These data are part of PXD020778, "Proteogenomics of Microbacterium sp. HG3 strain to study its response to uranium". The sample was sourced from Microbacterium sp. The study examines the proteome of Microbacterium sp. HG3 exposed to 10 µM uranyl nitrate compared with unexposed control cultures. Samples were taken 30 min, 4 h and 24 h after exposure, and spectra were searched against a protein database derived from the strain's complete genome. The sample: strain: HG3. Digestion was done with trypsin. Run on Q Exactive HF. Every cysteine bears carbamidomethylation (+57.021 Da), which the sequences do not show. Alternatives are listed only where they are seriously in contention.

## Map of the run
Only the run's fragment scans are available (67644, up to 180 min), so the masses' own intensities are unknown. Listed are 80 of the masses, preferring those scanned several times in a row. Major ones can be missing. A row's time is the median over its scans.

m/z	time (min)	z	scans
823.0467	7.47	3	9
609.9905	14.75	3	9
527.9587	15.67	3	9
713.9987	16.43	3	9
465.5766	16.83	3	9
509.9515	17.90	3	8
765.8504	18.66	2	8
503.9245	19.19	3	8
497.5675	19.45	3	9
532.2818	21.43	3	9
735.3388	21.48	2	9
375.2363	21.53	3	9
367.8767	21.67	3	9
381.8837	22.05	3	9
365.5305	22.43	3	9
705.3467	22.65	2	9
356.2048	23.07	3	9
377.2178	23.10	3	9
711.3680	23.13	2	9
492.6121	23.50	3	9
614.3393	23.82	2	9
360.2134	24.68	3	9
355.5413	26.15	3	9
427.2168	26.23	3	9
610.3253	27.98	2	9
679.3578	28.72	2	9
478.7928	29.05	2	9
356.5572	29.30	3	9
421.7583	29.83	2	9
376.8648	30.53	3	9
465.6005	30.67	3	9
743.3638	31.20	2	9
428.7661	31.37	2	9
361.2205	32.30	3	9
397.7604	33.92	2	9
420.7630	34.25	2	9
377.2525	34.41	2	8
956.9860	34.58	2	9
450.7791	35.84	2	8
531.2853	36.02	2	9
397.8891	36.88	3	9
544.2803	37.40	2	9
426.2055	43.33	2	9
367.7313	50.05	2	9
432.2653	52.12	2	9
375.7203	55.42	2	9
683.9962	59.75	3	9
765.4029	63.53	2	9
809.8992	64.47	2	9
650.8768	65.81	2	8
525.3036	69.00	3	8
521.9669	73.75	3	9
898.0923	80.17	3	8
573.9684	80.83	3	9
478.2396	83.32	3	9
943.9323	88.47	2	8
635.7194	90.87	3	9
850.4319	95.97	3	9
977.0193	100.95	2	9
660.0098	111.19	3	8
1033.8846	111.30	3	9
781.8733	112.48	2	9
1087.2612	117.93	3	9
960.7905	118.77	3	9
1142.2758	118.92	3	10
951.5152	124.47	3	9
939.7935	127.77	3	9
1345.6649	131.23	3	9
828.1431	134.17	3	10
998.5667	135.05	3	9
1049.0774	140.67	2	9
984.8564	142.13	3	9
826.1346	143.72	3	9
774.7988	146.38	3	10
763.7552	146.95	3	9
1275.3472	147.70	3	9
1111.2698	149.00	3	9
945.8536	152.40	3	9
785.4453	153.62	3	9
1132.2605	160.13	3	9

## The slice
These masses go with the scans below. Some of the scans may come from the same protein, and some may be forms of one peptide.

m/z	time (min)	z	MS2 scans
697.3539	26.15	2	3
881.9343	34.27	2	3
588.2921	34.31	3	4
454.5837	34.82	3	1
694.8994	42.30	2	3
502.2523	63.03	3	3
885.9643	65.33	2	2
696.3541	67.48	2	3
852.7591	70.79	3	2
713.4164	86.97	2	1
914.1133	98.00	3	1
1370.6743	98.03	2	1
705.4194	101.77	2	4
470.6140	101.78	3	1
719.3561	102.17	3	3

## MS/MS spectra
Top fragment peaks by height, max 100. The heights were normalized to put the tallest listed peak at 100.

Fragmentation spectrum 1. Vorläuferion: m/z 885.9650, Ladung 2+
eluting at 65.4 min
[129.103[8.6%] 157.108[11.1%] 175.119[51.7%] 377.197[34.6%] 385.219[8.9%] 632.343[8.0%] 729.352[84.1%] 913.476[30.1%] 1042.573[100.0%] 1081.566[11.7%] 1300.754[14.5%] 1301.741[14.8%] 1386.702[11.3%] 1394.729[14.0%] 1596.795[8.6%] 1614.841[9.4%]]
Fragment annotation:
ion	m/z
y1	175.119
y3	377.197
y10	1042.573
y14	1386.702
b3	385.219
b7	729.352
b9	913.476
b11	1081.566
b14	1394.729
b16	1596.795
y1-H2O	157.108
Peptide call: RVETAGDLAPALAEAMR, 0.90
Protein: Pyruvate carboxylase (F6W70_10440, A0AAD3X5Q4, Microbacterium maritypicum)

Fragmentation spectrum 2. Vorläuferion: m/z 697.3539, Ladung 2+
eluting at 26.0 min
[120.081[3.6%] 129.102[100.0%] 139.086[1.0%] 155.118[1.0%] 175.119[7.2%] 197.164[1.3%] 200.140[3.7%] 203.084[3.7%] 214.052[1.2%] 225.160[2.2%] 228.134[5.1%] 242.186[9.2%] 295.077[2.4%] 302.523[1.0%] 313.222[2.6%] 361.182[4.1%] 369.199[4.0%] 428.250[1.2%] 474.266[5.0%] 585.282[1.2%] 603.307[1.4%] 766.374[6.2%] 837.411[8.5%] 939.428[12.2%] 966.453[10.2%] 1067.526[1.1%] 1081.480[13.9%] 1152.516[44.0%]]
Fragment annotation:
ion	m/z
y1	175.119
y3	361.182
y4	474.266
y5	603.307
y6	766.374
y7	837.411
y8	966.453
y9	1081.480
y10	1152.516
b2	242.186
b3	313.222
b4	428.250
b2-NH3	225.160
int KA	200.140
Peptide call: LKADEAYEIGER, 0.99
Protein: Pyruvate carboxylase (F6W70_10440, A0AAD3X5Q4, Microbacterium maritypicum)

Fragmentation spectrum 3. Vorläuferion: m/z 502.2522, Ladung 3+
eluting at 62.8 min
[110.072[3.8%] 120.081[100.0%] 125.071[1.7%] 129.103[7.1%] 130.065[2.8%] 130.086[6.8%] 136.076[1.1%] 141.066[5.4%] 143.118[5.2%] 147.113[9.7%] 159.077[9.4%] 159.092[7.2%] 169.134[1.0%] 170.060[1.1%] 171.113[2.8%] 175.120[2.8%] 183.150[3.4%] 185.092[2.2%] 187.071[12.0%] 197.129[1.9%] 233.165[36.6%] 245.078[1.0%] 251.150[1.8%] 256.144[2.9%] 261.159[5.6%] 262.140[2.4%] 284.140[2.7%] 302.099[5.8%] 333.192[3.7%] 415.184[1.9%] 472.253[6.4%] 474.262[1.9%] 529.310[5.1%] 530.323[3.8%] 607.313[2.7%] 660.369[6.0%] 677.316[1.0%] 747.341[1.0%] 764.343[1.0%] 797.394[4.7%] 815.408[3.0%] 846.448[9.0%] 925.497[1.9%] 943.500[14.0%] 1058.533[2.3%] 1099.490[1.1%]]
Fragment annotation:
ion	m/z
y1	147.113
y2	262.140
y5	660.369
y6	846.448
y7	943.500
y7(2+)	472.253
y8	1058.533
b2	261.159
y1-H2O	129.103
y1-NH3	130.086
y7-H2O	925.497
a2	233.165
int LG-CO	143.118
int GE-CO	159.077
int LG	171.113
int GE	187.071
int ED	245.078
int PW-CO	256.144
int PW	284.140
int GED	302.099
int LGED	415.184
int PWERLD	797.394
imm F	120.081
imm W	159.092
Peptide call: FLGEDPWERLDK, 0.99
Protein: Pyruvate carboxylase (F6W70_10440, A0AAD3X5Q4, Microbacterium maritypicum)

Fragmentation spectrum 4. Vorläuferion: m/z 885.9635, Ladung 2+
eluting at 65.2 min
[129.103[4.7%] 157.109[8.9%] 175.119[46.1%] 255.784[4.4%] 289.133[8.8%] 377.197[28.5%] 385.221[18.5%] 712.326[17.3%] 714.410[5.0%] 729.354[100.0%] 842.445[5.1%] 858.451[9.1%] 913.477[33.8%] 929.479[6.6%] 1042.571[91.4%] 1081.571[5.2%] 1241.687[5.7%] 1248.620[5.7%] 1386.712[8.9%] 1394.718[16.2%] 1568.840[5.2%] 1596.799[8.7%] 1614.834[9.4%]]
The same precursor as scan 1 and at about the same time. Shared peaks include scan 1's b9, b11, b14, b16, y1, y3, y10 and y14.
Fragment annotation:
ion	m/z
y1	175.119
y3	377.197
y8	858.451
y9	929.479
y10	1042.571
y14	1386.712
y16	1614.834
b3	385.221
b7	729.354
b8	842.445
b9	913.477
b11	1081.571
b14	1394.718
b16	1596.799
y1-H2O	157.109
y2-NH3	289.133
b7-NH3	712.326
Peptide call: RVETAGDLAPALAEAMR, 0.99
Protein: Pyruvate carboxylase (F6W70_10440, A0AAD3X5Q4, Microbacterium maritypicum)

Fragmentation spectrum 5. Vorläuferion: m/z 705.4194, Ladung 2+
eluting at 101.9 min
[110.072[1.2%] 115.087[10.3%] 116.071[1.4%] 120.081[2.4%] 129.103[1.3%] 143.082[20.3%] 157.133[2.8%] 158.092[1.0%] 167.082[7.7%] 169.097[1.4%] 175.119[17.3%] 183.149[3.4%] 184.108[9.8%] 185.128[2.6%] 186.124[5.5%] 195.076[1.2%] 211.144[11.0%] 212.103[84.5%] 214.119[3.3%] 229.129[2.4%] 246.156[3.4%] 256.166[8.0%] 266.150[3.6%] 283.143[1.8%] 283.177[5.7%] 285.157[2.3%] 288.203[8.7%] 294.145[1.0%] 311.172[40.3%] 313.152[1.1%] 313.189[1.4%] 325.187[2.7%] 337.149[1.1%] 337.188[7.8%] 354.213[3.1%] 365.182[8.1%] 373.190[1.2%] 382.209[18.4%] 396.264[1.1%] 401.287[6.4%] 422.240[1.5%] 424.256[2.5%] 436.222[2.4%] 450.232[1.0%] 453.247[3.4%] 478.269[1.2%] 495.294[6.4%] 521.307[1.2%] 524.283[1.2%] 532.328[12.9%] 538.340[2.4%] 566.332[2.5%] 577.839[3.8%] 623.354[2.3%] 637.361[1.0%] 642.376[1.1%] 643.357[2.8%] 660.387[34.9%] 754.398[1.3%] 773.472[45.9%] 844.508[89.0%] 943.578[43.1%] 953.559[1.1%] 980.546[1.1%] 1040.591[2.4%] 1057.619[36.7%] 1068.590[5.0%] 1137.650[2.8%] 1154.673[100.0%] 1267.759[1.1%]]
Fragment annotation:
ion	m/z
y1	175.119
y2	288.203
y3	401.287
y4	532.328
y5	660.387
y6	773.472
y7	844.508
y8	943.578
y9	1057.619
y10	1154.673
y10(2+)	577.839
y11	1267.759
b2	143.082
b3	256.166
b6	566.332
y1-NH3	158.092
y5-NH3	643.357
y9-NH3	1040.591
y10-NH3	1137.650
b5-NH3	450.232
a2	115.087
a6	538.340
int AL-CO	157.133
int LP-CO	183.149
int PN-CO	184.108
int AL	185.128
int NV-CO	186.124
int LP	211.144
int PN	212.103
int NV	214.119
int NVA	285.157
int PNV	311.172
int AIQ	313.189
int LPN	325.187
int IQM	373.190
int PNVA	382.209
int LPNV	424.256
int PNVAI	495.294
int PNVAIQ	623.354
Peptide call: AALPNVAIQMLLR, 0.99
Protein: Pyruvate carboxylase (F6W70_10440, A0AAD3X5Q4, Microbacterium maritypicum)

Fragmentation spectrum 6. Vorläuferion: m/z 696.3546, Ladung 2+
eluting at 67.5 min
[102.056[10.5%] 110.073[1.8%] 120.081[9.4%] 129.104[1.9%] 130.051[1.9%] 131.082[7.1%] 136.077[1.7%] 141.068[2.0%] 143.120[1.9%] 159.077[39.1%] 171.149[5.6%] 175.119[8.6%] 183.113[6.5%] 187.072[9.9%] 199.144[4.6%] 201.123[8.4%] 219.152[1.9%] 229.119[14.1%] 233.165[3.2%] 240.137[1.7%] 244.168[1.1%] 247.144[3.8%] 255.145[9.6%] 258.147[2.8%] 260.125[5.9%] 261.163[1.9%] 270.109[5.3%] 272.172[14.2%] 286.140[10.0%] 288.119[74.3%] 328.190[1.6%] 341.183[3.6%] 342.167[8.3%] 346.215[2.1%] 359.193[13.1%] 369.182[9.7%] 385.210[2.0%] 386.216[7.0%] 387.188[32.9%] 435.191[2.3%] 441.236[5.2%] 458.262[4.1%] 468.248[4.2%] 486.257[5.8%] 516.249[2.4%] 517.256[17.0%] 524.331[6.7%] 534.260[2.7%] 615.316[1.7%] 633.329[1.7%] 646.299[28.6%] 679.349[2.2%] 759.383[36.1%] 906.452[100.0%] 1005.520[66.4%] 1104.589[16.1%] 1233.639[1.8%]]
Fragment annotation:
ion	m/z
y1	175.119
y2	272.172
y3	386.216
y4	517.256
y5	646.299
y6	759.383
y7	906.452
y8	1005.520
y9	1104.589
y10	1233.639
b2	159.077
b3	288.119
b4	387.188
b5	486.257
b6	633.329
y2-NH3	255.145
b2-H2O	141.068
b3-H2O	270.109
b4-H2O	369.182
b5-H2O	468.248
b6-H2O	615.316
a2	131.082
a3	260.125
a4	359.193
a5	458.262
int VV-CO	171.149
int GE	187.072
int VV	199.144
int EV-CO	201.123
int VF-CO	219.152
int EV	229.119
int FI-CO	233.165
int VF	247.144
int FI	261.163
int GEV	286.140
int EVV	328.190
int VVF	346.215
int GEVV	385.210
imm E	102.056
imm F	120.081
Peptide call: TGEVVFIEMNPR, 0.99
Protein: Pyruvate carboxylase (F6W70_10440, A0AAD3X5Q4, Microbacterium maritypicum)

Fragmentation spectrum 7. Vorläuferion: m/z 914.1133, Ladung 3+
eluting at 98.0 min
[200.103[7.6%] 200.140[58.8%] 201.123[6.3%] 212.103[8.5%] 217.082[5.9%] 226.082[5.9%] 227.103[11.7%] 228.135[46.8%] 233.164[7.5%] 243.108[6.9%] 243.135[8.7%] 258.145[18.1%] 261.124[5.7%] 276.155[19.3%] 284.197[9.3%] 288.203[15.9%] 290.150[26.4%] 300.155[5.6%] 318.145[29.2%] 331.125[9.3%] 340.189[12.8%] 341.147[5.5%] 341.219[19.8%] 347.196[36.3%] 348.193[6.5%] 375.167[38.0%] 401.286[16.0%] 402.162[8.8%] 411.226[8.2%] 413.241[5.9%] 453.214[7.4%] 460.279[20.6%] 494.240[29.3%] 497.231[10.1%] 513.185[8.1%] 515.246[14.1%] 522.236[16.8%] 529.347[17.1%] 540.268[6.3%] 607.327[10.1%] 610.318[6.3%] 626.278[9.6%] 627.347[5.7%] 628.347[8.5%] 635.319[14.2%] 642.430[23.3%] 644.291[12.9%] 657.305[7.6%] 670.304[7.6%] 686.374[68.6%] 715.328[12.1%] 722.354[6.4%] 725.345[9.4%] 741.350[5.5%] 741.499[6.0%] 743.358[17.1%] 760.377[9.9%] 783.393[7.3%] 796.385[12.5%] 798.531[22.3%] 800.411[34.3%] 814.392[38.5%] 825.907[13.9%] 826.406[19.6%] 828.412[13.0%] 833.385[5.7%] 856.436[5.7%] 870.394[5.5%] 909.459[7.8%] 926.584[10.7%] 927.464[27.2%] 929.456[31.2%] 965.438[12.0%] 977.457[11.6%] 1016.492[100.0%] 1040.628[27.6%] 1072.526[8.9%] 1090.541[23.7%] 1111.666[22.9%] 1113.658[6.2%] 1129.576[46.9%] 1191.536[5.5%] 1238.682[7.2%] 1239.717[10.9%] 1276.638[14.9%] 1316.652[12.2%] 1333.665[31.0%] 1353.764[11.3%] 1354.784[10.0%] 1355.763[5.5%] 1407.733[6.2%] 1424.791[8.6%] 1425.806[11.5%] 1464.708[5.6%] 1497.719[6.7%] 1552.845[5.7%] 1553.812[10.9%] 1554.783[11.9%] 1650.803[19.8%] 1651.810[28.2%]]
Fragment annotation:
ion	m/z
y2	276.155
y3	347.196
y4	460.279
y6	686.374
y7	800.411
y8	929.456
y9	1016.492
y10	1129.576
y11	1276.638
y12	1333.665
y15	1650.803
y15(2+)	825.907
b3	284.197
b4	413.241
b8	743.358
b9	814.392
b11	1090.541
b15	1464.708
y2-H2O	258.145
y7-NH3	783.393
y12-NH3	1316.652
b7-H2O	610.318
b8-H2O	725.345
b9-H2O	796.385
b10-H2O	909.459
b11-H2O	1072.526
int LS	201.123
int NP	212.103
int ES	217.082
int PE	227.103
int LE	243.135
int YP	261.124
int DAI	300.155
int YPG	318.145
int SEN	331.125
int PEL	340.189
int ENP	341.147
int AIY	348.193
int PGYG	375.167
int PELA	411.226
int PGYGF	522.236
int PELAE	540.268
int PGYGFL	635.319
y15(2+) 13C	826.406
y15 13C	1651.810
Peptide call: VALESGADAIYPGYGFLSENPELAEK, 0.99
Protein: Pyruvate carboxylase (F6W70_10440, A0AAD3X5Q4, Microbacterium maritypicum)
Likely also present: NILSQAGTAM[Oxidation]LAQANQANQGVLQLLR, charge 3, m/z 913.83; its peaks: b2 228.135, y2 288.203, b3 341.219, y3 401.286, y4 529.347, b6 627.347, y5 642.430, y6 741.499, y8 926.584, y9 1040.628, y10 1111.666, y11 1239.717, y12 1353.764, y13 1424.791

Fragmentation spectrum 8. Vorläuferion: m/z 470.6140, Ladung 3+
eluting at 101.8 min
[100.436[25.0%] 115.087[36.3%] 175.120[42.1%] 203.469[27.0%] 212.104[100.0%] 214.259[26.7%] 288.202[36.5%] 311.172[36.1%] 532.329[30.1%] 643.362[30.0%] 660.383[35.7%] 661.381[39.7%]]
Same neutral mass as scan 5, in a different charge state and at about the same time. Shared peaks include scan 5's y1, y2, y4 and y5.
Fragment annotation:
ion	m/z
y1	175.120
y2	288.202
y4	532.329
y5	660.383
y5-NH3	643.362
y12-NH3(2+)	661.381
a2	115.087
int PN	212.104
int PNV	311.172
Peptide call: AALPNVAIQMLLR, 0.90
Protein: Pyruvate carboxylase (F6W70_10440, A0AAD3X5Q4, Microbacterium maritypicum)

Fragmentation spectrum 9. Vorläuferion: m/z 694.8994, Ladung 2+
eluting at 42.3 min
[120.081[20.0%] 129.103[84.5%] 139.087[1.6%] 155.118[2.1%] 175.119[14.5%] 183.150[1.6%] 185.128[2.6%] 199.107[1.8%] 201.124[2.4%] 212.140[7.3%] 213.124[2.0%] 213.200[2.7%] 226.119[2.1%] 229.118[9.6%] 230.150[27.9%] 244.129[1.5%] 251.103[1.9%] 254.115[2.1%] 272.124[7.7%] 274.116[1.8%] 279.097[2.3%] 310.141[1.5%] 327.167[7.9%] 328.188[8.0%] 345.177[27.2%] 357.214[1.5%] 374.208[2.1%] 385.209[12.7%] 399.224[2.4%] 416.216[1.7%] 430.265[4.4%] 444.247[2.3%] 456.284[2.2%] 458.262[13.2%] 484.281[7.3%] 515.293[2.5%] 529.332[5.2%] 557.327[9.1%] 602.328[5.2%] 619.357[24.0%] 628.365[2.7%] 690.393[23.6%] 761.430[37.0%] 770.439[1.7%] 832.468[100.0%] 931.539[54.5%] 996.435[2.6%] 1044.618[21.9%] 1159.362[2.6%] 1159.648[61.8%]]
Fragment annotation:
ion	m/z
y1	175.119
y5	619.357
y6	690.393
y7	761.430
y8	832.468
y9	931.539
y10	1044.618
y11	1159.648
b2	230.150
b3	345.177
b4	458.262
b5	557.327
b6	628.365
b8	770.439
y5-NH3	602.328
b2-H2O	212.140
b2-NH3	213.124
b3-H2O	327.167
a4	430.265
a5	529.332
int LA	185.128
int DL-CO	201.124
int DL	229.118
int KD	244.129
int DLV	328.188
int KDL	357.214
int PYL	374.208
int DLVA	399.224
int KDLV	456.284
Peptide call: TKDLVAAAPYLAR, 0.99
Protein: Pyruvate carboxylase (F6W70_10440, A0AAD3X5Q4, Microbacterium maritypicum)

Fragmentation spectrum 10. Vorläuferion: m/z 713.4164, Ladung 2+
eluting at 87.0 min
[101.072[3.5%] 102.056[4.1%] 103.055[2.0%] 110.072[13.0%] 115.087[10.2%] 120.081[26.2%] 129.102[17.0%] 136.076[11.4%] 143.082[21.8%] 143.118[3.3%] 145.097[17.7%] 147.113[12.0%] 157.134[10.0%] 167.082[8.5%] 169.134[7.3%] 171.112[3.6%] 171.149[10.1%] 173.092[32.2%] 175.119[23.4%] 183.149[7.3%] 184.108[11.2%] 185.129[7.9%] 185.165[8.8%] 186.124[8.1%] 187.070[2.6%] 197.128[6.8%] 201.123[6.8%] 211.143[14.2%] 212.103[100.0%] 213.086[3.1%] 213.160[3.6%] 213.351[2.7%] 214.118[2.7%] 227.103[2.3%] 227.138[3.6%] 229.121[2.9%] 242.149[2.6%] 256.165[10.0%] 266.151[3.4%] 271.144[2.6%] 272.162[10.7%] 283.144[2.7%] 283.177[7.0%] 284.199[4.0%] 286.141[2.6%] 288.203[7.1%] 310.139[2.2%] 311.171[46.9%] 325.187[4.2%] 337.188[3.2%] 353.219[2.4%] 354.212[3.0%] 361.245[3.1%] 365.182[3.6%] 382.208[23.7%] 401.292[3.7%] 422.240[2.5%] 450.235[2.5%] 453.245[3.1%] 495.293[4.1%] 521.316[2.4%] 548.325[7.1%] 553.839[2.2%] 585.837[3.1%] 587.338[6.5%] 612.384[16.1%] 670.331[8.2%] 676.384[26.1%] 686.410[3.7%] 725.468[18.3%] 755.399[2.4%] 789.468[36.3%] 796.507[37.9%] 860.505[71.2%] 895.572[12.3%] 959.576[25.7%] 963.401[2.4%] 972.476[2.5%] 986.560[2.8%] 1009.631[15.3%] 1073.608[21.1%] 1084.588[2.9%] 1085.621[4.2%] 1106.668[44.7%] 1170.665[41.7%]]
Against scan 5, the neutral mass is about 15.99 Da heavier. The peaks in common include that scan's b2, b3, y1, y2 and y3. Shifted by that mass: scan 5's y4 to 548.325, y5 to 676.384, y6 to 789.468, y7 to 860.505, y8 to 959.576.
Fragment annotation:
ion	m/z
y1	175.119
y2	288.203
y3	401.292
y4	548.325
y5	676.384
y6	789.468
y7	860.505
y8	959.576
y9	1073.608
y10	1170.665
y10(2+)	585.837
b2	143.082
b3	256.165
b4	353.219
y5-CH4SO	612.384
y6-CH4SO	725.468
y7-CH4SO	796.507
y7-NH3(2+)	422.240
y8-CH4SO	895.572
y10-CH4SO	1106.668
y10-CH4SO(2+)	553.839
b5-NH3	450.235
a2	115.087
int VAI	284.199
int PNV	311.171
int LPN	325.187
int PNVA	382.208
int PNVAI	495.293
imm Q	101.072
Peptide call: AALPNVAIQM[Oxidation]LLR, 0.99
Protein: Pyruvate carboxylase (F6W70_10440, A0AAD3X5Q4, Microbacterium maritypicum)

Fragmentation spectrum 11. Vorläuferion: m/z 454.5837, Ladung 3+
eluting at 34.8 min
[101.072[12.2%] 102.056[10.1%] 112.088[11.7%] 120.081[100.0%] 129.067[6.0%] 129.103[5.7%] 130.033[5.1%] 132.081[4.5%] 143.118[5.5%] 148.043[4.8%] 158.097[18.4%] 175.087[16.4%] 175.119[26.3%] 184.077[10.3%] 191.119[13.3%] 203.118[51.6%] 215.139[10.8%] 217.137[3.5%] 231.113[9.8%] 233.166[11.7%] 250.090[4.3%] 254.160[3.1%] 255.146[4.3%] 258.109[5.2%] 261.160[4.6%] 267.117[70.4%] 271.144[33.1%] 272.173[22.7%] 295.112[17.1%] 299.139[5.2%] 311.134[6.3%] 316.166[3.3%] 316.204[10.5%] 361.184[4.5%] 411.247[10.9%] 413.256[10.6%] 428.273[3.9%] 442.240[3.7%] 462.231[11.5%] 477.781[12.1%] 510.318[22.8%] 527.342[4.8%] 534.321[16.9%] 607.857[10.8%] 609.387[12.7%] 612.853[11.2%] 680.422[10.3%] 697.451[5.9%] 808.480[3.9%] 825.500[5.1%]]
Fragment annotation:
ion	m/z
y1	175.119
y2	272.173
y3	428.273
y4	527.342
y6	697.451
y7	825.500
y7(2+)	413.256
y8(2+)	477.781
y9(2+)	534.321
y10(2+)	607.857
b2	295.112
y2-H2O	254.160
y2-NH3	255.146
y3-NH3	411.247
y4-NH3	510.318
y5-NH3	609.387
y6-NH3	680.422
y7-NH3	808.480
b2-CH4SO	231.113
a2	267.117
int FL-CO	233.166
int EQ	258.109
int FL	261.160
imm Q	101.072
imm E	102.056
imm R-NH3	112.088
imm F	120.081
Peptide call: M[Oxidation]FLEQAVVRPR, 0.99
Protein: Pyruvate carboxylase (F6W70_10440, A0AAD3X5Q4, Microbacterium maritypicum)

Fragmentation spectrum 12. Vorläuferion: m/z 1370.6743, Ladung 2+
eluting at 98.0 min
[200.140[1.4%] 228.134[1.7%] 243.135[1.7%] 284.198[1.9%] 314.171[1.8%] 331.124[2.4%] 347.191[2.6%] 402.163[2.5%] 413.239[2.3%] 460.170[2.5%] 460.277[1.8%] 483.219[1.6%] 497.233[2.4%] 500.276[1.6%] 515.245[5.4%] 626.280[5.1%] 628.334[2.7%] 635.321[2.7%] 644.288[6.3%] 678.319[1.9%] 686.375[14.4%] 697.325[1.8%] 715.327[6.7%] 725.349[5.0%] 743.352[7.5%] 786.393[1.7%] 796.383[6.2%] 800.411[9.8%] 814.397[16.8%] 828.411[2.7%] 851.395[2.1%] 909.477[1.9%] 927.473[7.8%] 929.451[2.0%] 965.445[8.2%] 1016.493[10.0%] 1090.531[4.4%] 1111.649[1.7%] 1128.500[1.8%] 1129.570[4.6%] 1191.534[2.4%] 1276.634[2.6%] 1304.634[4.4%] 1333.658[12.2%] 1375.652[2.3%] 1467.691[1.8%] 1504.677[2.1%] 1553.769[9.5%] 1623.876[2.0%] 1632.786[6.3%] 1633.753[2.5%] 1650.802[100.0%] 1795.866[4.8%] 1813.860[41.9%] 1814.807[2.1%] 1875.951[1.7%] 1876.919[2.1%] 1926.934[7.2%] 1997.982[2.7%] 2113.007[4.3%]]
The same neutral mass as scan 7, in a different charge state and at about the same time. Shared peaks include that scan's y6, y7, y8, y9, y10, y11, y12 and y15.
Fragment annotation:
ion	m/z
y3	347.191
y4	460.277
y6	686.375
y7	800.411
y8	929.451
y9	1016.493
y10	1129.570
y11	1276.634
y12	1333.658
y14	1553.769
y15	1650.802
y16	1813.860
y17	1926.934
y18	1997.982
y19	2113.007
b3	284.198
b4	413.239
b5	500.276
b7	628.334
b8	743.352
b9	814.397
b10	927.473
b11	1090.531
y15-H2O	1632.786
y15-NH3	1633.753
y16-H2O	1795.866
b8-H2O	725.349
b9-H2O	796.383
b10-H2O	909.477
a9	786.393
int LE	243.135
int ALE	314.171
int SEN	331.124
int PGYGFL	635.321
Peptide call: VALESGADAIYPGYGFLSENPELAEK, 0.99
Protein: Pyruvate carboxylase (F6W70_10440, A0AAD3X5Q4, Microbacterium maritypicum)

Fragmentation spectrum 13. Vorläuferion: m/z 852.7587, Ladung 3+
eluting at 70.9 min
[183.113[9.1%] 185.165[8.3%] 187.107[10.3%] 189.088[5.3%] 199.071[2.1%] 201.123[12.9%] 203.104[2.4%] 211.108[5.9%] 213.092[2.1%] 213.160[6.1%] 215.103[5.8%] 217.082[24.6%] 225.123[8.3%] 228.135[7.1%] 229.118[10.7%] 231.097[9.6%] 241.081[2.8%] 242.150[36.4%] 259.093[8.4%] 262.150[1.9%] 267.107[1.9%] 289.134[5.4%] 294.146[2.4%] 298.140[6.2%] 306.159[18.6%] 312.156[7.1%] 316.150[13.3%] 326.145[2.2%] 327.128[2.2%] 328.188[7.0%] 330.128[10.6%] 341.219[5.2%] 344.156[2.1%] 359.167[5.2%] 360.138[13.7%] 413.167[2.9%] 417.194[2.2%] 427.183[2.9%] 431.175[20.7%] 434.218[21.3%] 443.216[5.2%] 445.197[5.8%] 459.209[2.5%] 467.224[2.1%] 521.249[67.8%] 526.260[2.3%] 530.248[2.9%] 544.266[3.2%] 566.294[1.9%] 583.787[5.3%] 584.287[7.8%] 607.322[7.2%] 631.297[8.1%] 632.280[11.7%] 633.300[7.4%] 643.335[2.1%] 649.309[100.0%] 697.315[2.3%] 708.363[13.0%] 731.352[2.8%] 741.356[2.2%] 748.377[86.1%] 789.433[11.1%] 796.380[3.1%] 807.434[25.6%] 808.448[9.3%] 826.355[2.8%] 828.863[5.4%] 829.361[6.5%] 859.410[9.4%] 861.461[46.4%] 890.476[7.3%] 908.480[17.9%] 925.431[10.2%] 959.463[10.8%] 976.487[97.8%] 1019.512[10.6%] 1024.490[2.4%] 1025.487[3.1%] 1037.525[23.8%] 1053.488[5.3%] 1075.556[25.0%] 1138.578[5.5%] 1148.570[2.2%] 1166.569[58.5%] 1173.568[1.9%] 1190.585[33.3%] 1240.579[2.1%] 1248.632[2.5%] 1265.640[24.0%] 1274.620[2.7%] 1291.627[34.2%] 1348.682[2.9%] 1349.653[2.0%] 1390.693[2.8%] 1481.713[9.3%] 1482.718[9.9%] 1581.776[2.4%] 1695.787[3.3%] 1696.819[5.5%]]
Fragment annotation:
ion	m/z
y2	306.159
y3	434.218
y4	521.249
y5	649.309
y6	748.377
y7	861.461
y8	976.487
y9	1075.556
y10	1190.585
y11	1291.627
y12	1390.693
b2	242.150
b3	341.219
b5	607.322
b6	708.363
b7	807.434
b8	908.480
b9	1037.525
b10	1166.569
b10(2+)	583.787
b11	1265.640
b13	1481.713
b13(2+)	741.356
y2-NH3	289.134
y3-NH3	417.194
y5-H2O	631.297
y5-NH3	632.280
y5-H2O(2+)	316.150
y6-NH3	731.352
y8-NH3	959.463
b2-NH3	225.123
b8-H2O	890.476
b9-H2O	1019.512
b12-H2O	1348.682
b12-NH3	1349.653
a10	1138.578
int TV-H2O	183.113
int LV-CO	185.165
int DV-CO	187.107
int TD-CO	189.088
int TD-H2O	199.071
int TV	201.123
int TE-CO	203.104
int VE-H2O	211.108
int LV	213.160
int DV	215.103
int TD	217.082
int QV	228.135
int VE	229.118
int TE	231.097
int EE-H2O	241.081
int EE	259.093
int EH	267.107
int QSQ-H2O	326.145
int VDL	328.188
int DVD	330.128
int QSQ	344.156
int TEE	360.138
int TDVD	431.175
int DVDL	443.216
int VTEE	459.209
int VEHT	467.224
b13 13C	1482.718
Peptide call: IQVEHTVTEEVTDVDLVQSQMR, 0.99
Protein: Pyruvate carboxylase (F6W70_10440, A0AAD3X5Q4, Microbacterium maritypicum)

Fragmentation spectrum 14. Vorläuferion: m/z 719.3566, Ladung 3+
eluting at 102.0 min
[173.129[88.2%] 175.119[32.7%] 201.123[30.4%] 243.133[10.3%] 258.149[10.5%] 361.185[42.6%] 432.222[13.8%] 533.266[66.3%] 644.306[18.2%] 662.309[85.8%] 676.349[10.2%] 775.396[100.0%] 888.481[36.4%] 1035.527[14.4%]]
Fragment annotation:
ion	m/z
y1	175.119
y3	361.185
y4	432.222
y5	533.266
y6	662.309
y7	775.396
y8	888.481
b2	201.123
b3	258.149
y6-H2O	644.306
a2	173.129
int LE	243.133
Peptide call: SIGYENAGTVEFLLETAGER, 0.99
Protein: Pyruvate carboxylase (F6W70_10440, A0AAD3X5Q4, Microbacterium maritypicum)

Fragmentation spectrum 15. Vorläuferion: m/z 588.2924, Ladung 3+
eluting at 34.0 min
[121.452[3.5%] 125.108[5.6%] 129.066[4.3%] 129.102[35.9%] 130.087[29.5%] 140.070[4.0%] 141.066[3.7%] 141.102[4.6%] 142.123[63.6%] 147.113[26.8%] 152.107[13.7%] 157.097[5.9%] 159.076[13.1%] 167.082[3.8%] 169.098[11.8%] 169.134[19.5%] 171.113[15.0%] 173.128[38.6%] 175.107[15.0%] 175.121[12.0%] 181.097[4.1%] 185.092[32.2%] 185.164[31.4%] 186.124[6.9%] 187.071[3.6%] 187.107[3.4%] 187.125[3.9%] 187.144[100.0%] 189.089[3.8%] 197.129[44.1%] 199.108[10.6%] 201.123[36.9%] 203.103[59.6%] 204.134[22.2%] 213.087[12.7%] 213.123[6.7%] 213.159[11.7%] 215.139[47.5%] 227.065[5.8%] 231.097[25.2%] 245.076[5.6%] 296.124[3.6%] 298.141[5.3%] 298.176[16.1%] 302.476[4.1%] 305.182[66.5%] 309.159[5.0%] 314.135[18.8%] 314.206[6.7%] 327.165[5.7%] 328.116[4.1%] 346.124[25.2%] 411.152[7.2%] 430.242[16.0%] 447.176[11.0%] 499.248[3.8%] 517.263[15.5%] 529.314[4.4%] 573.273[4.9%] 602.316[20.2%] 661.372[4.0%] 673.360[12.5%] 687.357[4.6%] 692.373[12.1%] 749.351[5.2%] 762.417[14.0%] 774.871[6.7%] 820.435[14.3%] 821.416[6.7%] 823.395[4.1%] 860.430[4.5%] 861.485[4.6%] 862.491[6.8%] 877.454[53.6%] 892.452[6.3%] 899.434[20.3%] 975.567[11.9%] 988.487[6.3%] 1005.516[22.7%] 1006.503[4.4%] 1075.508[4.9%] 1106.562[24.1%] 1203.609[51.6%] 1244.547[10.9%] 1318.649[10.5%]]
Fragment annotation:
ion	m/z
y1	147.113
y2	204.134
y3	305.182
y5	517.263
y6	673.360
y7	820.435
y8	877.454
y9	1005.516
y10	1106.562
y11	1203.609
y11(2+)	602.316
y12	1318.649
y14(2+)	774.871
b2	215.139
y1-H2O	129.102
y1-NH3	130.087
y2-H2O	186.124
y2-NH3	187.107
y5-H2O	499.248
y8-NH3	860.430
y9-NH3	988.487
b2-H2O	197.129
b3-H2O	298.176
a2	187.144
int TG-H2O	141.066
int TG	159.076
int PT-CO	171.113
int TT-CO	175.107
int PT-H2O	181.097
int DP-CO	185.092
int PT	199.108
int TT	203.103
int DP	213.087
int ED-H2O	227.065
int TE	231.097
int ED	245.076
int DPT-H2O	296.124
int PTQ-H2O	309.159
int DPT	314.135
int PTQ	327.165
int TED-H2O	328.116
int TED	346.124
int TTED	447.176
int PTQGFR	687.357
Peptide call: ITTEDPTQGFRPDTGK, 0.99
Protein: Pyruvate carboxylase (F6W70_10440, A0AAD3X5Q4, Microbacterium maritypicum)

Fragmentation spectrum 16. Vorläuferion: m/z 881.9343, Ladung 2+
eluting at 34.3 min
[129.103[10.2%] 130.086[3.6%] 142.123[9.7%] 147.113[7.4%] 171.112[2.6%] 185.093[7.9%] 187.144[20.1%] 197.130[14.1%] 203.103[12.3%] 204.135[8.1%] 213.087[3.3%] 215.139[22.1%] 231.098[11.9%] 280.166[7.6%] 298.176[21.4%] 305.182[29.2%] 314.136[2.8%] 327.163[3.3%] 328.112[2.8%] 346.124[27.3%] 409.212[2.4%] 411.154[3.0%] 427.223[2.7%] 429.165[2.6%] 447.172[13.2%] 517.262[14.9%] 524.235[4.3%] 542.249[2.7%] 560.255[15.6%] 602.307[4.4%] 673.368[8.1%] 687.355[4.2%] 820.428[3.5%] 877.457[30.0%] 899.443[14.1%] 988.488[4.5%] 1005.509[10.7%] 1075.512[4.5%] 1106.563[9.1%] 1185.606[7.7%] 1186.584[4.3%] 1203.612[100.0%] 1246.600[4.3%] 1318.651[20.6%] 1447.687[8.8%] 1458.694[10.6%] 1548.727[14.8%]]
Same neutral mass as scan 15, in a different charge state and at about the same time. Recurring here: that scan's y6, y7, y8, y9, y10, y11, y11(2+) and y12.
Fragment annotation:
ion	m/z
y1	147.113
y2	204.135
y3	305.182
y5	517.262
y6	673.368
y7	820.428
y8	877.457
y9	1005.509
y10	1106.563
y11	1203.612
y11(2+)	602.307
y12	1318.651
y13	1447.687
y14	1548.727
b2	215.139
b5	560.255
b11	1246.600
b13	1458.694
y1-H2O	129.103
y1-NH3	130.086
y9-NH3	988.488
y11-H2O	1185.606
y11-NH3	1186.584
b2-H2O	197.130
b3-H2O	298.176
b4-H2O	427.223
b5-H2O	542.249
a2	187.144
int DP-CO	185.093
int TT	203.103
int DP	213.087
int TE	231.098
int DPT	314.136
int TED-H2O	328.112
int TED	346.124
int TTED	447.172
int PTQGFR	687.355
Peptide call: ITTEDPTQGFRPDTGK, 0.99
Protein: Pyruvate carboxylase (F6W70_10440, A0AAD3X5Q4, Microbacterium maritypicum)

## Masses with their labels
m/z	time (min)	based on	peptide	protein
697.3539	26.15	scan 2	LKADEAYEIGER	Pyruvate carboxylase (A0AAD3X5Q4)
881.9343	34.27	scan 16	ITTEDPTQGFRPDTGK	Pyruvate carboxylase (A0AAD3X5Q4)
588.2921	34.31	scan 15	ITTEDPTQGFRPDTGK	Pyruvate carboxylase (A0AAD3X5Q4)
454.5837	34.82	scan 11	M[Oxidation]FLEQAVVRPR	Pyruvate carboxylase (A0AAD3X5Q4)
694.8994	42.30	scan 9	TKDLVAAAPYLAR	Pyruvate carboxylase (A0AAD3X5Q4)
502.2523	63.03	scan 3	FLGEDPWERLDK	Pyruvate carboxylase (A0AAD3X5Q4)
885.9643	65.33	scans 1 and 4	RVETAGDLAPALAEAMR	Pyruvate carboxylase (A0AAD3X5Q4)
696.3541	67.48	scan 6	TGEVVFIEMNPR	Pyruvate carboxylase (A0AAD3X5Q4)
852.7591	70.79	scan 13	IQVEHTVTEEVTDVDLVQSQMR	Pyruvate carboxylase (A0AAD3X5Q4)
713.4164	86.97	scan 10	AALPNVAIQM[Oxidation]LLR	Pyruvate carboxylase (A0AAD3X5Q4)
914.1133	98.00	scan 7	VALESGADAIYPGYGFLSENPELAEK	Pyruvate carboxylase (A0AAD3X5Q4)
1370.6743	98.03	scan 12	VALESGADAIYPGYGFLSENPELAEK	Pyruvate carboxylase (A0AAD3X5Q4)
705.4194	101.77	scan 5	AALPNVAIQMLLR	Pyruvate carboxylase (A0AAD3X5Q4)
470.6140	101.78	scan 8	AALPNVAIQMLLR	Pyruvate carboxylase (A0AAD3X5Q4)
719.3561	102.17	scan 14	SIGYENAGTVEFLLETAGER	Pyruvate carboxylase (A0AAD3X5Q4)

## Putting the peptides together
- Scans 1, 2, 3, 4, 5, 6, 7, 8, 9, 10, 11, 12, 13, 14, 15 and 16: 11 peptides of Pyruvate carboxylase (F6W70_10440, A0AAD3X5Q4, Microbacterium maritypicum). These scans cover residues 43-54, 70-95, 170-186, 197-207, 265-318, 346-361, 550-562, 584-595 and 598-610 of its 1135 residues.